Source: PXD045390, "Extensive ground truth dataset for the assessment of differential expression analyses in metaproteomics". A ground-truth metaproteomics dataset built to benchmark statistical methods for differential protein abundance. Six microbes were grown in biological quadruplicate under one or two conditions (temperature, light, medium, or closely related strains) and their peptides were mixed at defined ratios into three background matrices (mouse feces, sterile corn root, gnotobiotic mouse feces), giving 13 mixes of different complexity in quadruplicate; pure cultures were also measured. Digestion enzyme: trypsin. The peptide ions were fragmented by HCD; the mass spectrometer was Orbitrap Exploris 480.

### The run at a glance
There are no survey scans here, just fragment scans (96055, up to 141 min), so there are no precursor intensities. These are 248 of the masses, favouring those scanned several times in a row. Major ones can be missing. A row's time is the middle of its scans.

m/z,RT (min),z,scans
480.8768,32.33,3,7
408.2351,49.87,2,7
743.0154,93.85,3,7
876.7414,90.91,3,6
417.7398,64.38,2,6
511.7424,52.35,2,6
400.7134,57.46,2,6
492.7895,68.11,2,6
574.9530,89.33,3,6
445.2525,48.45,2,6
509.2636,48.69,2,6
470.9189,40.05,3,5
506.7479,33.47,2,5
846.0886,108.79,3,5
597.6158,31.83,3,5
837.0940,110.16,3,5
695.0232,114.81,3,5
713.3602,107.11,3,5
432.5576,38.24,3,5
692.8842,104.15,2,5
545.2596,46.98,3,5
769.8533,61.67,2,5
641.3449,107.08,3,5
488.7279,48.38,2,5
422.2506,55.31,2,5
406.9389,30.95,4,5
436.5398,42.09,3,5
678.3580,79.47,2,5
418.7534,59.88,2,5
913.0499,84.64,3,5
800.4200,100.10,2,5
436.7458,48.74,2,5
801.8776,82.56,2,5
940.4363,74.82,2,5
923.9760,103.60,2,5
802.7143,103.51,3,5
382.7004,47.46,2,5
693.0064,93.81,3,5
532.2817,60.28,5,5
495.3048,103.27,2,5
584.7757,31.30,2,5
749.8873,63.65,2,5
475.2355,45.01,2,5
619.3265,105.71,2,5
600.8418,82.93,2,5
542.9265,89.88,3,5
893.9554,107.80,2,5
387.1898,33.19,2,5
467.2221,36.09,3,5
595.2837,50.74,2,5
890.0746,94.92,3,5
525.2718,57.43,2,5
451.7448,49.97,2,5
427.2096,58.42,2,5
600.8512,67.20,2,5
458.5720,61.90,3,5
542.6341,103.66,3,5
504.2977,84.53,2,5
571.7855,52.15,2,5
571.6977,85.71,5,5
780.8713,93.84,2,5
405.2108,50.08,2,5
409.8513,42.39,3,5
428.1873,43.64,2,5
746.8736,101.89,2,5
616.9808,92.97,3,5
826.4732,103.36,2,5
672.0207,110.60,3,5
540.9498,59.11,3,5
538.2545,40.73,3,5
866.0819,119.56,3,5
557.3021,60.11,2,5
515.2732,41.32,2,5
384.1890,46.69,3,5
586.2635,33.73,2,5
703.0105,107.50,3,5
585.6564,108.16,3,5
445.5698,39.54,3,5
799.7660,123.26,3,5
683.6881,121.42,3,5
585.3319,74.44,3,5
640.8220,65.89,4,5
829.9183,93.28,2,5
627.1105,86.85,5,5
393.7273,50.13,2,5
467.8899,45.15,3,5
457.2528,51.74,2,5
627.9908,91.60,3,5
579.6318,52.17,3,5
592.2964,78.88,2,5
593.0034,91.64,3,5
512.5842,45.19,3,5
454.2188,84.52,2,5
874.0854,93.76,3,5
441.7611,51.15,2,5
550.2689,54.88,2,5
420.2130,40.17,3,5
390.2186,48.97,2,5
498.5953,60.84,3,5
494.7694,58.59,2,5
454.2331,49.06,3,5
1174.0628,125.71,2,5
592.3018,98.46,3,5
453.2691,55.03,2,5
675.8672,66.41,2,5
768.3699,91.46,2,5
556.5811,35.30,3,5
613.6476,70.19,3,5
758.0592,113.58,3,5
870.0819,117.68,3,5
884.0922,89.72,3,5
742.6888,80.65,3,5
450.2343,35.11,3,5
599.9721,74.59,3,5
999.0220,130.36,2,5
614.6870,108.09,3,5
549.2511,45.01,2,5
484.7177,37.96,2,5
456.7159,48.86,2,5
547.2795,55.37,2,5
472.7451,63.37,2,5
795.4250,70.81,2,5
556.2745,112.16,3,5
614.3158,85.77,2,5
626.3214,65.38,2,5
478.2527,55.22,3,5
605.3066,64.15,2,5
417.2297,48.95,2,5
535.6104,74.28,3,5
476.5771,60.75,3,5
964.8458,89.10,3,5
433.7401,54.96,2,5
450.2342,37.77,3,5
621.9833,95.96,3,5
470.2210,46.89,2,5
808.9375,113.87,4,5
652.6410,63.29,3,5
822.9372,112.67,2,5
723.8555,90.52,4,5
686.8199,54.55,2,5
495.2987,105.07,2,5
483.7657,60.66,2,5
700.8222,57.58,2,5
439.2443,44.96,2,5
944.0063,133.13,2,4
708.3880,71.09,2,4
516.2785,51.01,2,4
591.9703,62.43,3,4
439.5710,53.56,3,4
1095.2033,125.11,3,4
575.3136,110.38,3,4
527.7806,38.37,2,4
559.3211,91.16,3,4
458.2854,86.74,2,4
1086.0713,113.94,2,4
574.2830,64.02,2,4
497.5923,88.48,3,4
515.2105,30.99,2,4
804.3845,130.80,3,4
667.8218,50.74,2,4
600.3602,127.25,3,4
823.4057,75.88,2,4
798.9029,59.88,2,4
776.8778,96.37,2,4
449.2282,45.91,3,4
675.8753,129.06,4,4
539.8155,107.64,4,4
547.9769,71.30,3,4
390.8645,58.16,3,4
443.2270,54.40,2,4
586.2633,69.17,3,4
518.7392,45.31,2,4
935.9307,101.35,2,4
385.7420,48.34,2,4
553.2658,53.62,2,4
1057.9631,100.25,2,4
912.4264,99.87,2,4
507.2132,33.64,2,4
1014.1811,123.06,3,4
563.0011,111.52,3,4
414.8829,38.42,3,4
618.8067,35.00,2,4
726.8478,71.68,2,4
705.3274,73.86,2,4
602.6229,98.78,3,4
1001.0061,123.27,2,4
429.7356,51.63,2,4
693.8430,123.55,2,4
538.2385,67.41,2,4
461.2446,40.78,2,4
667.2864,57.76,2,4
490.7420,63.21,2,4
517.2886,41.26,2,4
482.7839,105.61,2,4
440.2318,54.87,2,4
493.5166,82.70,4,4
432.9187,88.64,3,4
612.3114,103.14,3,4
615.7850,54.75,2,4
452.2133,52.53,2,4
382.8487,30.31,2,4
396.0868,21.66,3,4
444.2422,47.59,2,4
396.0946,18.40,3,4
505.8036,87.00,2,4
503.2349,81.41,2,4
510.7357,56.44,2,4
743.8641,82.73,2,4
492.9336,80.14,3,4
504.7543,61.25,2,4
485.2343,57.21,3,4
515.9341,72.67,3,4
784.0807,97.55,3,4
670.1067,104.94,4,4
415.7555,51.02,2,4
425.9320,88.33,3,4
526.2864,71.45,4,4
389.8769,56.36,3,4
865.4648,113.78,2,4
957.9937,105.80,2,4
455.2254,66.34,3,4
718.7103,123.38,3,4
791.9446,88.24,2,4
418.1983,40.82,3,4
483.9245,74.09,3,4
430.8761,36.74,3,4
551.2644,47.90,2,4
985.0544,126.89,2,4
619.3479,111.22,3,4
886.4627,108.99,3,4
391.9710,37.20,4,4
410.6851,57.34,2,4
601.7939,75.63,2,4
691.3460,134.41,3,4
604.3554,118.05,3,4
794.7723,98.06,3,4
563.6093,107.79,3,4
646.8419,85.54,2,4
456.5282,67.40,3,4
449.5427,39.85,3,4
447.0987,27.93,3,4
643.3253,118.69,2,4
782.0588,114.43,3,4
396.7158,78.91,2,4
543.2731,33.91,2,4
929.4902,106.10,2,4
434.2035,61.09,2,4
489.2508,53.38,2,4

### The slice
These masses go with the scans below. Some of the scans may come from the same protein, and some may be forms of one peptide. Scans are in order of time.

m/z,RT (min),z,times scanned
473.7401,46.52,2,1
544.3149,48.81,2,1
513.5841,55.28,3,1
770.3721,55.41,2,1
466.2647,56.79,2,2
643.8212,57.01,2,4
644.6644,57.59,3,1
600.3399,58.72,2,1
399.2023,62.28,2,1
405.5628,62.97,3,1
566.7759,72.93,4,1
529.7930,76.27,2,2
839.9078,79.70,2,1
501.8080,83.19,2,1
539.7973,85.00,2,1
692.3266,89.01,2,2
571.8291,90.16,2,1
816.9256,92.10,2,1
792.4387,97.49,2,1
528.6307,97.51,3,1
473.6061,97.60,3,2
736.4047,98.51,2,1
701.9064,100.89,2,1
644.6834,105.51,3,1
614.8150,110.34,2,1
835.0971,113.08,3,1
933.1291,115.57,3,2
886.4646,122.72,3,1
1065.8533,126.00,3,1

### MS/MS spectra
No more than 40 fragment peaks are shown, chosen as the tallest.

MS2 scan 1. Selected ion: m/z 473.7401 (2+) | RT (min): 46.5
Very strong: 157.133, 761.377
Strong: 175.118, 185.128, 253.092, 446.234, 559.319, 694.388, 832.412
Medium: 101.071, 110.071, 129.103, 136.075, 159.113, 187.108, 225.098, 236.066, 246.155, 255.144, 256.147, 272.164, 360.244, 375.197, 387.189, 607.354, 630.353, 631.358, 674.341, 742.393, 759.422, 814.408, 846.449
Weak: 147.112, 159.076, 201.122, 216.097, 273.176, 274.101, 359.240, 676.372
Interpretation: DHSTALFR (70%)
What each peak is: 110.071: H immonium; 175.118: y1; 225.098: a2; 253.092: b2; 607.354: y5; 676.372: y6-18; 694.388: y6; 814.408: y7-17
Probable second peptide in the scan: IASDIAEAR, charge 2, m/z 473.25; its peaks: 185.128: b2; 246.155: y2; 375.197: y3; 387.189: b4; 446.234: y4; 559.319: y5; 761.377: y7; 832.412: y8

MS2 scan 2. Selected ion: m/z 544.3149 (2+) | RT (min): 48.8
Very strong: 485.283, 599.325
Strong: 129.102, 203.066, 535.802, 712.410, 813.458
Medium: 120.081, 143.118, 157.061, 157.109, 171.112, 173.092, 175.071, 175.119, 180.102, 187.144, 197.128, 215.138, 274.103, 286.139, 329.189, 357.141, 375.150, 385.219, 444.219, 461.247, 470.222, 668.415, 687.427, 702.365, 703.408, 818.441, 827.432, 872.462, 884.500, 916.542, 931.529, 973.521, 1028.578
Interpretation: RIDALVSTGR (99%)
What each peak is: 157.109: y1-18; 175.119: y1; 385.219: b3; 535.802: p-17^2+; 668.415: b6; 703.408: y7; 818.441: y8; 931.529: y9
Probable second peptide in the scan: SDATLNPGGVR, charge 2, m/z 543.78; its peaks: 203.066: b2; 274.103: b3; 375.150: b4; 485.283: y5; 599.325: y6; 712.410: y7; 813.458: y8; 884.500: y9

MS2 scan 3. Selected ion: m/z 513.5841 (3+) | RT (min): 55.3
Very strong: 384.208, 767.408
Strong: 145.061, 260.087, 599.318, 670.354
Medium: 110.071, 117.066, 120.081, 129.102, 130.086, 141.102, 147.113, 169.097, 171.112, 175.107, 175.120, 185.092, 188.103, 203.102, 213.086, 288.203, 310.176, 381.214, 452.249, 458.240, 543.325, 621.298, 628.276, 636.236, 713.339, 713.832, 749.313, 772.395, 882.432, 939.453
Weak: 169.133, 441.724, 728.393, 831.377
Interpretation: LGIC[Carbamidomethyl]GEHGGDPASIR (90%)
What each peak is: 110.071: H immonium; 171.112: b2; 175.120: y1; 288.203: y2; 543.325: y5; 628.276: y12^2+; 713.339: y14^2+; 772.395: y8

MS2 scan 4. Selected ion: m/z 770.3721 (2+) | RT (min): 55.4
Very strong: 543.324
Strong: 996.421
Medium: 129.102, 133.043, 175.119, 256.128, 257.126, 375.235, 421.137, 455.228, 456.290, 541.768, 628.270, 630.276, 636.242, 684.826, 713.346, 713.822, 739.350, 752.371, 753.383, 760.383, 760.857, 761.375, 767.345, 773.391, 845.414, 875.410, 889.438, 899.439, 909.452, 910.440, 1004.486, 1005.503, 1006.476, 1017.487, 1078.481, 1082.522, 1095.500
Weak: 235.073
Interpretation: LGIC[Carbamidomethyl]GEHGGDPASIR isolated at M+1 (99%)
What each peak is: 133.043: C(cam) immonium; 175.119: y1; 256.128: int. PAS; 375.235: y3; 455.228: y9^2+; 543.324: y5; 628.270: y12^2+; 684.826: y13^2+; 739.350: a7; 760.857: p-18^2+; 767.345: b7; 909.452: y9; 996.421: b10; 1078.481: y11-17; 1095.500: y11

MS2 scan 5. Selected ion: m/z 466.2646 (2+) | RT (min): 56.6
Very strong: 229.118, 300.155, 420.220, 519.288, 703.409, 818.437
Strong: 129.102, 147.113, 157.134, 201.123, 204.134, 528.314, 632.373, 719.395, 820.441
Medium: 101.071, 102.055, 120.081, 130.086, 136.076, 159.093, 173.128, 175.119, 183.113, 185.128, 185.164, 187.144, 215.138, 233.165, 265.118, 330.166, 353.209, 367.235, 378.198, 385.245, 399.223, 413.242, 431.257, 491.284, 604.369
Against scan 2, this peptide measures about 156.10 Da lighter. The peaks in common include that scan's y1, y7 and y8. Moved by the same mass: scan 2's b3 to 229.118 (b2 here).
Interpretation: IDALVSTGR (99%)
What each peak is: 157.134: int. AL-28; 175.119: y1; 185.128: int. AL; 201.123: a2; 229.118: b2; 300.155: b3; 385.245: a4; 399.223: int. DALV; 413.242: b4; 420.220: y4; 519.288: y5; 632.373: y6; 703.409: y7; 818.437: y8
Probable second peptide in the scan: ITDLISSGK, charge 2, m/z 467.26; its peaks: 147.113: y1; 204.134: y2; 215.138: b2; 330.166: b3; 378.198: y4; 491.284: y5; 604.369: y6; 719.395: y7; 820.441: y8

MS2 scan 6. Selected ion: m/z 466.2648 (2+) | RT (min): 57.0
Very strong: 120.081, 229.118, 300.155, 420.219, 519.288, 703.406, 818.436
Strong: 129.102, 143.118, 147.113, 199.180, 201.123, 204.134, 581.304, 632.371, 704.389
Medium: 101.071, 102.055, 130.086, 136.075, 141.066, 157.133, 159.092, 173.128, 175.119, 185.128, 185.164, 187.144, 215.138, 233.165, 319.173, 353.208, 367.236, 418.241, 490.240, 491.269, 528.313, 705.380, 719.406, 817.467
Same precursor as scan 5 and at about the same time. Shared peaks include that scan's b2, b3, y1, y4, y5, y6, y7 and y8.
Interpretation: IDALVSTGR (99%)
What each peak is: 157.133: int. AL-28; 175.119: y1; 185.128: int. AL; 201.123: a2; 229.118: b2; 300.155: b3; 420.219: y4; 519.288: y5; 632.371: y6; 703.406: y7; 818.436: y8

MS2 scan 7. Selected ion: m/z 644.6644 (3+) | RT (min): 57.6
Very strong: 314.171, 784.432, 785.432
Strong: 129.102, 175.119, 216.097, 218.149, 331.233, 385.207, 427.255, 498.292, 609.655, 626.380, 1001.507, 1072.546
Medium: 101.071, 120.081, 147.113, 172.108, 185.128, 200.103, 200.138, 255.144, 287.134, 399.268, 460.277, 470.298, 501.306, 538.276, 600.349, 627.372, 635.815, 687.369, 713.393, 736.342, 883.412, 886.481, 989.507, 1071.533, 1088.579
Interpretation: RMTVRTN[Deamidated]ADTPADALAAR isolated at M+1 (65%)
What each peak is: 175.119: y1; 314.171: b5-17^2+; 501.306: y5; 687.369: y7; 784.432: y8; 785.432: y8 M+1; 1071.533: y11

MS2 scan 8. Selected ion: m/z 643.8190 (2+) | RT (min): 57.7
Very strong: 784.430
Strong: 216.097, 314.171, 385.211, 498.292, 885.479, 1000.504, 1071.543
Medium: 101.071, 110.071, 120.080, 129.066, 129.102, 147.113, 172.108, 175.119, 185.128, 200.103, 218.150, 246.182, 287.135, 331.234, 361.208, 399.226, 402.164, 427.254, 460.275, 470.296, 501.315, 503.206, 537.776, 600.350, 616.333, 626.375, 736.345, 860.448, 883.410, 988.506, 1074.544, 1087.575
Interpretation: TNADTPADALAAR (99%)
What each peak is: 175.119: y1; 185.128: int. AL; 216.097: b2; 287.135: b3; 402.164: b4; 501.315: y5; 503.206: b5; 616.333: y6; 784.430: y8; 885.479: y9; 1000.504: y10; 1071.543: y11

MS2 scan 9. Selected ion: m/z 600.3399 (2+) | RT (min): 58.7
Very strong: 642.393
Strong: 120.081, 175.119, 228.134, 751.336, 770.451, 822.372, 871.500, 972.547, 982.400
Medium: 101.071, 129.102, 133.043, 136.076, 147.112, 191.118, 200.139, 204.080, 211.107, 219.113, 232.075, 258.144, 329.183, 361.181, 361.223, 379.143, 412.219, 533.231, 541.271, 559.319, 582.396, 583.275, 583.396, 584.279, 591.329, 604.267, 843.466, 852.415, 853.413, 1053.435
Interpretation: LNTTQPAISVR (99%)
What each peak is: 101.071: Q immonium; 175.119: y1; 200.139: a2; 211.107: b2-17; 228.134: b2; 329.183: b3; 361.223: y3; 412.219: b4-18; 642.393: y6; 770.451: y7; 871.500: y8; 972.547: y9
Probable second peptide in the scan: FAC[Carbamidomethyl]AFAGDGER, charge 2, m/z 600.76; its peaks: 219.113: b2; 361.181: y3; 379.143: b3; 533.231: y5; 604.267: y6; 751.336: y7; 822.372: y8; 982.400: y9; 1053.435: y10

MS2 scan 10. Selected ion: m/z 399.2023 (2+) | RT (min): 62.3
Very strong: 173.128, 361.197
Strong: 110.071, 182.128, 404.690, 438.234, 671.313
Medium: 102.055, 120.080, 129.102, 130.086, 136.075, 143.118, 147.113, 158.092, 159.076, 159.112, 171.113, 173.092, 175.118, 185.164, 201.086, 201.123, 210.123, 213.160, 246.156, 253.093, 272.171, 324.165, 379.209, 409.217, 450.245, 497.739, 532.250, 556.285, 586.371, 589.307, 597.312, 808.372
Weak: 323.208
Interpretation: AEFAFGR (90%)
What each peak is: 102.055: E immonium; 120.080: F immonium; 158.092: y1-17; 173.092: a2; 175.118: y1; 201.086: b2; 361.197: y3-18; 379.209: y3; 450.245: y4; 597.312: y5
Probable second peptide in the scan: SLSVHDFYAR, charge 3, m/z 398.87; its peaks: 201.123: b2; 246.156: y2; 409.217: y3; 556.285: y4; 671.313: y5; 808.372: y6

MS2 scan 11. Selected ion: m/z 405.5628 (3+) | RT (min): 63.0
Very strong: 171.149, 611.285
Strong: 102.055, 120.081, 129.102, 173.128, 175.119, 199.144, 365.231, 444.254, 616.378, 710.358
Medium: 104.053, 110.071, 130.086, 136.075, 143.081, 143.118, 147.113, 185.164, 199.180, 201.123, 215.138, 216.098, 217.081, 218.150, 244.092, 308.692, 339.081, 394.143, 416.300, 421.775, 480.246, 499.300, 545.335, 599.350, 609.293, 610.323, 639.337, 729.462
Interpretation: NEEILAELKR (99%)
What each peak is: 102.055: E immonium; 175.119: y1; 216.098: a2; 244.092: b2; 308.692: y5^2+; 365.231: y6^2+; 416.300: y3; 421.775: y7^2+; 545.335: y4; 599.350: y5-17; 616.378: y5; 729.462: y6

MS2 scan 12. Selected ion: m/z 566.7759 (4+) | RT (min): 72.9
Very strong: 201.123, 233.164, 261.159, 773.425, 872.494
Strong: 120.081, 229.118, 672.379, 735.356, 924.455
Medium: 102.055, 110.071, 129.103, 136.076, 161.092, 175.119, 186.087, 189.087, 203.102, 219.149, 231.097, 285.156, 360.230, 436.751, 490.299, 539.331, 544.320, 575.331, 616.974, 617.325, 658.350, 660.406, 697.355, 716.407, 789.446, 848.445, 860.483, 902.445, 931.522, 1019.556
Interpretation: VETSPEDIHGMHAAEGILTTR (90%)
What each peak is: 102.055: E immonium; 110.071: H immonium; 175.119: y1; 201.123: a2; 229.118: b2; 490.299: y4; 660.406: y6; 697.355: y13^2+; 789.446: y7; 860.483: y8; 924.455: y17^2+; 931.522: y9
Probable second peptide in the scan: LFVTQNALAR, charge 2, m/z 566.83; its peaks: 261.159: b2; 360.230: b3; 544.320: y5; 672.379: y6; 773.425: y7; 872.494: y8

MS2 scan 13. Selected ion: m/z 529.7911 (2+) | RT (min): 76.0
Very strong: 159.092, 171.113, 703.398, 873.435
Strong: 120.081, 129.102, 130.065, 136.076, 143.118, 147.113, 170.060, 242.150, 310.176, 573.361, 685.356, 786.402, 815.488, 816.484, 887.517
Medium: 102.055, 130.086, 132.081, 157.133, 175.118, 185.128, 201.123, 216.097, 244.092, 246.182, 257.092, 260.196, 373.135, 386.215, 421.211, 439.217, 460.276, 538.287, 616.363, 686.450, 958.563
Compared with scan 11, the neutral mass is about 156.10 Da lighter. The peaks in common include that scan's b2. Shifted by that mass: scan 11's y3 to 260.196 (y2 here), y5 to 460.276 (y4 here), y6 to 573.361 (y5 here).
Interpretation: NEEILAELK (99%)
What each peak is: 102.055: E immonium; 129.102: y1-18; 130.086: y1-17; 147.113: y1; 216.097: a2; 244.092: b2; 260.196: y2; 373.135: b3; 460.276: y4; 573.361: y5; 686.450: y6; 815.488: y7
Probable second peptide in the scan: VAALSAAIDVK, charge 2, m/z 529.32; its peaks: 171.113: b2; 242.150: b3; 246.182: y2; 616.363: y6; 703.398: y7; 816.484: y8; 887.517: y9

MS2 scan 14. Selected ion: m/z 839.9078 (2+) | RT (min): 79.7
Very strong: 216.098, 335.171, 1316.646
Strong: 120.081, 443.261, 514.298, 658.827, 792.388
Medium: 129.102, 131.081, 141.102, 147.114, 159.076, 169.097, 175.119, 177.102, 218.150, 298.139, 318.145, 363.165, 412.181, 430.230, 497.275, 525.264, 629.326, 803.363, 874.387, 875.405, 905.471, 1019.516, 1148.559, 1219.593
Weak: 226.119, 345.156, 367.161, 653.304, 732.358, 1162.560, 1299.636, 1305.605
Interpretation: SAGFPAENIYDAPQAK (99%)
What each peak is: 120.081: F immonium; 129.102: y1-18; 131.081: a2; 141.102: int. PA-28; 147.114: y1; 159.076: b2; 169.097: int. PA; 216.098: b3; 218.150: y2; 226.119: int. PQ; 298.139: int. PAE; 335.171: a4; 345.156: b4-18; 363.165: b4; 412.181: int. PAEN; 443.261: y4; 497.275: y5-17; 514.298: y5; 525.264: int. PAENI; 629.326: y6; 658.827: y12^2+; 732.358: y13^2+; 792.388: y7; 905.471: y8; 1019.516: y9; 1148.559: y10; 1219.593: y11; 1316.646: y12

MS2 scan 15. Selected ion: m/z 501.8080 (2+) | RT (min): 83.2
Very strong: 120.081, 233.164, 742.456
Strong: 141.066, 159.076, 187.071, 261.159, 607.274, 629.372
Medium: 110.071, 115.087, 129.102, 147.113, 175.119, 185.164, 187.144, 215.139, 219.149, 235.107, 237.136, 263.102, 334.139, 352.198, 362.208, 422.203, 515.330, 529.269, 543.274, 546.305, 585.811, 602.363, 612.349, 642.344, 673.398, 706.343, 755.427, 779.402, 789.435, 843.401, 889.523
Interpretation: IFINGAVLR (99%)
What each peak is: 120.081: F immonium; 175.119: y1; 233.164: a2; 261.159: b2; 515.330: y5; 612.349: y6-17; 629.372: y6; 742.456: y7; 889.523: y8
Probable second peptide in the scan: ADFITLHVPM[Oxidation]TDK, charge 3, m/z 501.92; its peaks: 147.113: y1; 187.071: b2; 334.139: b3; 607.274: y5; 706.343: y6; 843.401: y7

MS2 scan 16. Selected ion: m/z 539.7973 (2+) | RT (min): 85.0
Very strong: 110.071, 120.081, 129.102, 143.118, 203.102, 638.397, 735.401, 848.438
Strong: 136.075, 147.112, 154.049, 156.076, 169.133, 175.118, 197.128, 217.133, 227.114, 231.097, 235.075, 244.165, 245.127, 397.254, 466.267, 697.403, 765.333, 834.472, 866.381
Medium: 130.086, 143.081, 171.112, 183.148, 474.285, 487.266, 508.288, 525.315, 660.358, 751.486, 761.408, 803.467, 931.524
Interpretation: FPVSFVASPK (99%)
What each peak is: 120.081: F immonium; 129.102: y1-18; 130.086: y1-17; 147.112: y1; 217.133: a2; 227.114: b2-18; 244.165: y2; 245.127: b2; 466.267: y9^2+; 735.401: y7; 834.472: y8; 931.524: y9

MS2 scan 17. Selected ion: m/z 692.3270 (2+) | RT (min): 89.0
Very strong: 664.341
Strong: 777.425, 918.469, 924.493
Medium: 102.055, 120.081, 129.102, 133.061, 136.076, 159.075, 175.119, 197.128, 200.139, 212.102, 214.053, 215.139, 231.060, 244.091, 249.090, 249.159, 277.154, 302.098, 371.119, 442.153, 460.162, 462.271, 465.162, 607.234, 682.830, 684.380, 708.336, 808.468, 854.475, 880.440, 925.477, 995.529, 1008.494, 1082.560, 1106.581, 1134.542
Interpretation: DDASAFIPTYQR (99%)
What each peak is: 120.081: F immonium; 136.076: Y immonium; 159.075: int. AS; 175.119: y1; 231.060: b2; 302.098: b3; 371.119: b4-18; 442.153: b5-18; 460.162: b5; 607.234: b6; 664.341: y5; 777.425: y6; 924.493: y7; 995.529: y8; 1082.560: y9

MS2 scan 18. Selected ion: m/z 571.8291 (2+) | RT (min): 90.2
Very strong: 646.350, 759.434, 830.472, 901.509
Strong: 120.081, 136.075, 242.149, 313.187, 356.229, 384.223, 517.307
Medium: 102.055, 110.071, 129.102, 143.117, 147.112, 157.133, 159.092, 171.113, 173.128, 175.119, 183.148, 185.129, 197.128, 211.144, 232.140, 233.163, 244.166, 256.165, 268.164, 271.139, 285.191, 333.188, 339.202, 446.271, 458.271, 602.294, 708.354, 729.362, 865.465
Interpretation: AGIAAIEAITGR (99%)
What each peak is: 102.055: E immonium; 143.117: int. GI-28; 157.133: int. IA-28; 171.113: int. GI; 175.119: y1; 185.129: int. IA; 232.140: y2; 242.149: b3; 256.165: int. IAA; 285.191: a4; 313.187: b4; 333.188: y3; 356.229: a5; 384.223: b5; 446.271: y4; 517.307: y5; 646.350: y6; 759.434: y7; 830.472: y8; 901.509: y9

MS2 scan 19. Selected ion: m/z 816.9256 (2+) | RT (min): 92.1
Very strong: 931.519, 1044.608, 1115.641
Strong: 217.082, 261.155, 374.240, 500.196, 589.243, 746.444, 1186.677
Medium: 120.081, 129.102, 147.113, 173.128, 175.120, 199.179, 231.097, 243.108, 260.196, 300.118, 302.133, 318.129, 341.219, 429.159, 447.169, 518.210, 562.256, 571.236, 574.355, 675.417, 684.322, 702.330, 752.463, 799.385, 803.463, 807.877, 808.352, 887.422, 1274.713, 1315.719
Interpretation: TDTEAALNAATTVLNK (99%)
What each peak is: 129.102: y1-18; 147.113: y1; 217.082: b2; 231.097: int. TE; 261.155: y2; 300.118: b3-18; 302.133: int. TEA; 318.129: b3; 374.240: y3; 429.159: b4-18; 447.169: b4; 500.196: b5-18; 518.210: b5; 571.236: b6-18; 574.355: y5; 589.243: b6; 684.322: b7-18; 702.330: b7; 746.444: y7; 931.519: y9; 1044.608: y10; 1115.641: y11; 1186.677: y12; 1315.719: y13

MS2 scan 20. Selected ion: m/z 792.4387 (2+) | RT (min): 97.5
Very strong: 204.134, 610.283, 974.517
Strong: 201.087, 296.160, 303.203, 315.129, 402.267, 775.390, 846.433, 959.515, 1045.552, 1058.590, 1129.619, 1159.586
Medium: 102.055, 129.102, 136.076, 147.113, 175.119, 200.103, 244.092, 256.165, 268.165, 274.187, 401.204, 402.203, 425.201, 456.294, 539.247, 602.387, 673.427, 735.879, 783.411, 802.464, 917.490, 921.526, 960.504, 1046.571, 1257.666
Interpretation: LAAAQAVIAGSLEDVR (99%)
What each peak is: 102.055: E immonium; 175.119: y1; 256.165: b3; 274.187: y2; 775.390: y7; 846.433: y8; 959.515: y9; 1058.590: y10; 1129.619: y11; 1257.666: y12

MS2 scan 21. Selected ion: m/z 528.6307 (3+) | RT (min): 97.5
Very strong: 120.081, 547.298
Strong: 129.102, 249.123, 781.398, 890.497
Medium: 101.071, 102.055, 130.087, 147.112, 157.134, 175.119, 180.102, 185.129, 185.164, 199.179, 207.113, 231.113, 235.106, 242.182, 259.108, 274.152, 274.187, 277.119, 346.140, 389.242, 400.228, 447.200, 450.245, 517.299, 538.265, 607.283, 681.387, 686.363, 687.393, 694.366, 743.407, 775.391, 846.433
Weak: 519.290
The same neutral mass as scan 20, in a different charge state and at about the same time. Shared peaks include scan 20's y1, y2, y7 and y8.
Interpretation: LAAAQAVIAGSLEDVR (90%)
What each peak is: 101.071: Q immonium; 102.055: E immonium; 157.134: a2; 175.119: y1; 185.129: b2; 274.187: y2; 775.391: y7; 846.433: y8
Probable second peptide in the scan: EFSFPFRQ, charge 2, m/z 529.26; its peaks: 277.119: b2; 450.245: y3; 547.298: y4; 694.366: y5; 781.398: y6

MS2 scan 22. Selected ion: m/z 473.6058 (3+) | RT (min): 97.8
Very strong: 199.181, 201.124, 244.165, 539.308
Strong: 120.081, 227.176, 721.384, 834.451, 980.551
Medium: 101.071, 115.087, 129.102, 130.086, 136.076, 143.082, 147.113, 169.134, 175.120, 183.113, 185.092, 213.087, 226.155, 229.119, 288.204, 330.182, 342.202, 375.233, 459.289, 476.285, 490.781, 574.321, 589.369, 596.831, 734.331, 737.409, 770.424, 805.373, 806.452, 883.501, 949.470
Interpretation: LLDPPLHEFLPK (99%)
What each peak is: 120.081: F immonium; 129.102: y1-18; 130.086: y1-17; 147.113: y1; 185.092: int. DP-28; 199.181: a2; 201.124: int. LD-28; 213.087: int. DP; 226.155: y2-18; 227.176: b2; 229.119: int. LD; 244.165: y2; 342.202: b3; 490.781: y8^2+; 539.308: y9^2+; 770.424: y6; 883.501: y7; 980.551: y8

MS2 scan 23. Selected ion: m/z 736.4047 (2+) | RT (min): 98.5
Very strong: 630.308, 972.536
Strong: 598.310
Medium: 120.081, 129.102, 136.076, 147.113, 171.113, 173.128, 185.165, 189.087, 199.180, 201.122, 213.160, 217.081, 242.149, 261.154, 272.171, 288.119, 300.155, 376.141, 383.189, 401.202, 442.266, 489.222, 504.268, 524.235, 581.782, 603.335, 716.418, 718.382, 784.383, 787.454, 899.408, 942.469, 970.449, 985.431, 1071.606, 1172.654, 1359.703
Interpretation: IGETVGQAIVDEIK (99%)
What each peak is: 129.102: y1-18; 147.113: y1; 171.113: b2; 288.119: int. GET; 300.155: b3; 383.189: b4-18; 401.202: b4; 504.268: y4; 603.335: y5; 716.418: y6; 787.454: y7; 972.536: y9; 1071.606: y10; 1172.654: y11

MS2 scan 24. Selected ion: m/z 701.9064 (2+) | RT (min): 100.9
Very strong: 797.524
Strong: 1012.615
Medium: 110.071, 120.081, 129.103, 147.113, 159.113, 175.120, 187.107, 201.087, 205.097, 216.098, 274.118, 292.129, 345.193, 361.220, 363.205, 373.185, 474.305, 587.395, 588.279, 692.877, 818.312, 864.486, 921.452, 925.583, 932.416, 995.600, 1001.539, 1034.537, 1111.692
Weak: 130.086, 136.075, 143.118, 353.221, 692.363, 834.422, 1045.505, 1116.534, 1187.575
Interpretation: FGSVSQPLLLSVR (99%)
What each peak is: 120.081: F immonium; 159.113: int. SV-28; 175.120: y1; 187.107: int. SV; 205.097: b2; 216.098: int. SQ; 274.118: b3-18; 292.129: b3; 361.220: y3; 373.185: b4-18; 474.305: y4; 587.395: y5; 588.279: b6-18; 797.524: y7; 925.583: y8; 995.600: y9-17; 1012.615: y9; 1111.692: y10

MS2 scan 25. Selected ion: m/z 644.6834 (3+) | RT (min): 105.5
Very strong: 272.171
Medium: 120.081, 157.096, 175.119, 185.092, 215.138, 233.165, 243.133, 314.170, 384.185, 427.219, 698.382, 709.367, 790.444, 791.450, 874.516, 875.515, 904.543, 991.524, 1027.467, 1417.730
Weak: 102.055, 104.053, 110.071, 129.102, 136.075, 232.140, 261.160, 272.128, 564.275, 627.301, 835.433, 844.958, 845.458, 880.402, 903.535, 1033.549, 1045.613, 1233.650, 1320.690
Interpretation: IEPSSLDQLLHPTIDPR isolated at M+1 (80%)
What each peak is: 102.055: E immonium; 110.071: H immonium; 157.096: int. PS-28; 175.119: y1; 185.092: int. PS; 215.138: a2; 243.133: b2; 272.171: y2; 427.219: b4; 698.382: y6; 835.433: y7; 844.958: y15^2+; 845.458: y15^2+ M+1; 1233.650: b11

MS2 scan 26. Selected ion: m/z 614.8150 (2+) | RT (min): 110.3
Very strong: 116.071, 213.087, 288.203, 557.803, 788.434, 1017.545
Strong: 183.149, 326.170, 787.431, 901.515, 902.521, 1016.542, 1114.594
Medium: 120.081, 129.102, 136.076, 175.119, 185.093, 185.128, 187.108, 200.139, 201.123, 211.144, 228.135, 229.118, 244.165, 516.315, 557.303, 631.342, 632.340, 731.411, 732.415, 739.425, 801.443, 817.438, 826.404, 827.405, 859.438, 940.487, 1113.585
Interpretation: no confident match

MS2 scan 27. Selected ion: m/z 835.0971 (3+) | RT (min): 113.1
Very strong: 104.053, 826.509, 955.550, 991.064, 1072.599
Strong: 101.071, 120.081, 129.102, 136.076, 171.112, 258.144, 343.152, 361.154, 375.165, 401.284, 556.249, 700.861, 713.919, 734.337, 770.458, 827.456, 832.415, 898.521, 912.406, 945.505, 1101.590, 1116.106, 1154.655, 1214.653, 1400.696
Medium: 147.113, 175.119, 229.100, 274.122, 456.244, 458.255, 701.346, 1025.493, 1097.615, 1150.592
Interpretation: VQSAIDNLGAQGAQGFIIC[Carbamidomethyl]TPDVK isolated at M+1 (55%)
What each peak is: 101.071: Q immonium; 120.081: F immonium; 129.102: y1-18; 147.113: y1; 458.255: y4; 832.415: y7; 945.505: y8

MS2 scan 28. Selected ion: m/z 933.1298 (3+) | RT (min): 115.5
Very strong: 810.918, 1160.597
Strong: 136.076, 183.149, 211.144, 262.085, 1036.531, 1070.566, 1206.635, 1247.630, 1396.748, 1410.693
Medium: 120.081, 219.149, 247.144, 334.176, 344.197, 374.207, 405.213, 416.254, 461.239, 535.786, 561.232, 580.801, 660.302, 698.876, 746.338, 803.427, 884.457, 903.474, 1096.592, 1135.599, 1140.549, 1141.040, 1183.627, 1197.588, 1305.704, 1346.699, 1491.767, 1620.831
Interpretation: GLYAIEDNILNNHEMPPTMVEQIR (60%)
What each peak is: 136.076: Y immonium; 334.176: b3; 405.213: b4; 535.786: y9^2+; 1070.566: y9; 1140.549: y19^2+; 1141.040: y19^2+ M+1
Probable second peptide in the scan: NM[Oxidation]LDAVAVGELFSSPTAK, charge 2, m/z 933.47; its peaks: 262.085: b2; 561.232: b5; 660.302: b6; 1036.531: y10; 1135.599: y11; 1206.635: y12; 1305.704: y13; 1491.767: y15

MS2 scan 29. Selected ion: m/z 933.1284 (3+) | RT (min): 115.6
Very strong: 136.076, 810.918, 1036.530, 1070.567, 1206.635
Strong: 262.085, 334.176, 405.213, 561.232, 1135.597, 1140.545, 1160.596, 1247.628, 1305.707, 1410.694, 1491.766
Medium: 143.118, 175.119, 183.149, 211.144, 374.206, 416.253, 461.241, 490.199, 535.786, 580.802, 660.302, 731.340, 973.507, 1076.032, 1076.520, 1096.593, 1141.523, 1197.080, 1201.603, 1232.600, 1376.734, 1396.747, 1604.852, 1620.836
Interpretation: GLYAIEDNILNNHEMPPTMVEQIR (90%)
What each peak is: 136.076: Y immonium; 143.118: a2; 175.119: y1; 334.176: b3; 405.213: b4; 535.786: y9^2+; 973.507: y8; 1070.567: y9; 1140.545: y19^2+; 1197.080: y20^2+; 1201.603: y10; 1232.600: y21^2+
Probable second peptide in the scan: NM[Oxidation]LDAVAVGELFSSPTAK, charge 2, m/z 933.47; its peaks: 262.085: b2; 416.253: y4; 490.199: b4; 561.232: b5; 660.302: b6; 731.340: b7; 1036.530: y10; 1135.597: y11; 1206.635: y12; 1305.707: y13; 1376.734: y14; 1491.766: y15; 1604.852: y16

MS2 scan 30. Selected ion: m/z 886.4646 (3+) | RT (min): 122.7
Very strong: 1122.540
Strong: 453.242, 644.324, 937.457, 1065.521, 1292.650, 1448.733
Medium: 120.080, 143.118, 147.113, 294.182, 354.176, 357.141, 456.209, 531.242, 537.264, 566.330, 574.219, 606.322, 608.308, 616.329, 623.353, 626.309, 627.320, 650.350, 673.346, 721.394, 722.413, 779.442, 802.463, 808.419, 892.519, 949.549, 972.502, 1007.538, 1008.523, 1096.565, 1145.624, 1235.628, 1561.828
Interpretation: ASESVGIPAANVIGVGIGGAESAINEFK (99%)
What each peak is: 120.080: F immonium; 147.113: y1; 294.182: y2; 354.176: int. PAAN; 357.141: b4-18; 453.242: int. PAANV; 456.209: b5-18; 531.242: b6; 537.264: y4; 566.330: int. PAANVI; 616.329: a7; 626.309: b7-18; 644.324: b7; 650.350: y5; 721.394: y6; 808.419: y7; 937.457: y8; 1007.538: y21^2+; 1065.521: y10; 1096.565: b12; 1122.540: y11; 1235.628: y12; 1292.650: y13; 1448.733: y15; 1561.828: y16

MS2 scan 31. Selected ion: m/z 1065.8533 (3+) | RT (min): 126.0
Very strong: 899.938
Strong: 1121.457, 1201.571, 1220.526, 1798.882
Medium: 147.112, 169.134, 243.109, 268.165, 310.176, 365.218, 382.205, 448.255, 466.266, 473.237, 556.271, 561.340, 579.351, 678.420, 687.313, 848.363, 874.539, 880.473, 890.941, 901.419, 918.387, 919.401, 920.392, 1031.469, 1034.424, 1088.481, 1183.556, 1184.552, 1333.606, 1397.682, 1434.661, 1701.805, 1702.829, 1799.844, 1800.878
Interpretation: GANLAEMC[Carbamidomethyl]ALGLPVPPGLTIVSDAC[Carbamidomethyl]NTYYK (99%)
What each peak is: 147.112: y1; 243.109: b3; 268.165: int. GLP; 310.176: y2; 365.218: int. PPGL; 448.255: int. PVPPG; 466.266: int. PPGLT; 473.237: y3; 556.271: b6; 561.340: int. PVPPGL; 579.351: int. PPGLTI; 687.313: b7; 848.363: y6; 890.941: y16-18^2+; 899.938: y16^2+; 918.387: b9; 919.401: y7; 1031.469: b10; 1034.424: y8; 1088.481: b11; 1121.457: y9; 1183.556: b12-18; 1184.552: b12-17; 1201.571: b12; 1220.526: y10; 1333.606: y11; 1397.682: b14; 1434.661: y12; 1701.805: y15; 1798.882: y16

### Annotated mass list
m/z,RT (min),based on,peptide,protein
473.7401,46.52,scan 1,DHSTALFR (uncertain),"flbT, if the peptide is right"
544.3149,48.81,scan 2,RIDALVSTGR,flbT
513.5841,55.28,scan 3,LGIC[Carbamidomethyl]GEHGGDPASIR,ppdK
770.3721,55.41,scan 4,LGIC[Carbamidomethyl]GEHGGDPASIR isolated at M+1,ppdK
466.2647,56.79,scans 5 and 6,IDALVSTGR,flbT
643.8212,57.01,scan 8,TNADTPADALAAR,ppdK
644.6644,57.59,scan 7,RMTVRTN[Deamidated]ADTPADALAAR isolated at M+1 (uncertain),"ppdK, if the peptide is right"
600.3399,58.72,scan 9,LNTTQPAISVR,HTH-type transcriptional regulator TtuA (Q1MGI6)
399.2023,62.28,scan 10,AEFAFGR,HTH-type transcriptional regulator TtuA (Q1MGI6)
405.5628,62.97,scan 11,NEEILAELKR,flbT
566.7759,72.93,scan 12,VETSPEDIHGMHAAEGILTTR,ppdK
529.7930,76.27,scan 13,NEEILAELK,flbT
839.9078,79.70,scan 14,SAGFPAENIYDAPQAK,L-arabinose-binding periplasmic protein (Q1MBG3)
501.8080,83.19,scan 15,IFINGAVLR,flbT
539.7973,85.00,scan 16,FPVSFVASPK,HTH-type transcriptional regulator TtuA (Q1MGI6)
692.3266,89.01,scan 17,DDASAFIPTYQR,ppdK
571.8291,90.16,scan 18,AGIAAIEAITGR,ppdK
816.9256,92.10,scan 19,TDTEAALNAATTVLNK,L-arabinose-binding periplasmic protein (Q1MBG3)
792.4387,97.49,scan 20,LAAAQAVIAGSLEDVR,ppdK
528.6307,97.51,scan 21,LAAAQAVIAGSLEDVR,ppdK
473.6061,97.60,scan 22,LLDPPLHEFLPK,ppdK
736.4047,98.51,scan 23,IGETVGQAIVDEIK,L-arabinose-binding periplasmic protein (Q1MBG3)
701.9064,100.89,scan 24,FGSVSQPLLLSVR,ppdK
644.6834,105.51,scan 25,IEPSSLDQLLHPTIDPR isolated at M+1 (uncertain),"ppdK, if the peptide is right"
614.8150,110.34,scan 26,unknown,-
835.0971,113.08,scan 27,VQSAIDNLGAQGAQGFIIC[Carbamidomethyl]TPDVK isolated at M+1 (uncertain),"L-arabinose-binding periplasmic protein (Q1MBG3), if the peptide is right"
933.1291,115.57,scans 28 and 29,GLYAIEDNILNNHEMPPTMVEQIR,flbT
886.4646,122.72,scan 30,ASESVGIPAANVIGVGIGGAESAINEFK,L-arabinose-binding periplasmic protein (Q1MBG3)
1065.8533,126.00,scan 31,GANLAEMC[Carbamidomethyl]ALGLPVPPGLTIVSDAC[Carbamidomethyl]NTYYK,ppdK

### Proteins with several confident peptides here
- Scans 2, 5, 6, 11, 13, 15 and 29: 6 peptides of Probable flagellum biosynthesis repressor protein FlbT (flbT, Q1MLC7, Rhizobium johnstonii). These scans cover residues 15-23, 91-109 and 119-142 of its 149 residues. Scans 1 and 28 may belong here too.
- Scans 3, 4, 8, 12, 17, 18, 20, 21, 22, 24 and 31: 9 peptides of Pyruvate, phosphate dikinase (ppdK, Q1MKC3, Rhizobium johnstonii). These scans cover residues 27-56, 71-82, 84-96, 442-462, 551-563, 631-642, 793-804, 841-855 and 877-892 of its 902 residues. Scans 7 and 25 may belong here too.
- Scans 9, 10 and 16: 3 peptides of HTH-type transcriptional regulator TtuA (RL2443, Q1MGI6, Rhizobium johnstonii). These scans cover residues 26-36, 163-172 and 294-300 of its 300 residues.
- Scans 14, 19, 23 and 30: 4 peptides of L-arabinose-binding periplasmic protein (RL4231, Q1MBG3, Rhizobium johnstonii). These scans cover residues 136-149, 184-215 and 238-265 of its 327 residues. Scan 27 may belong here too.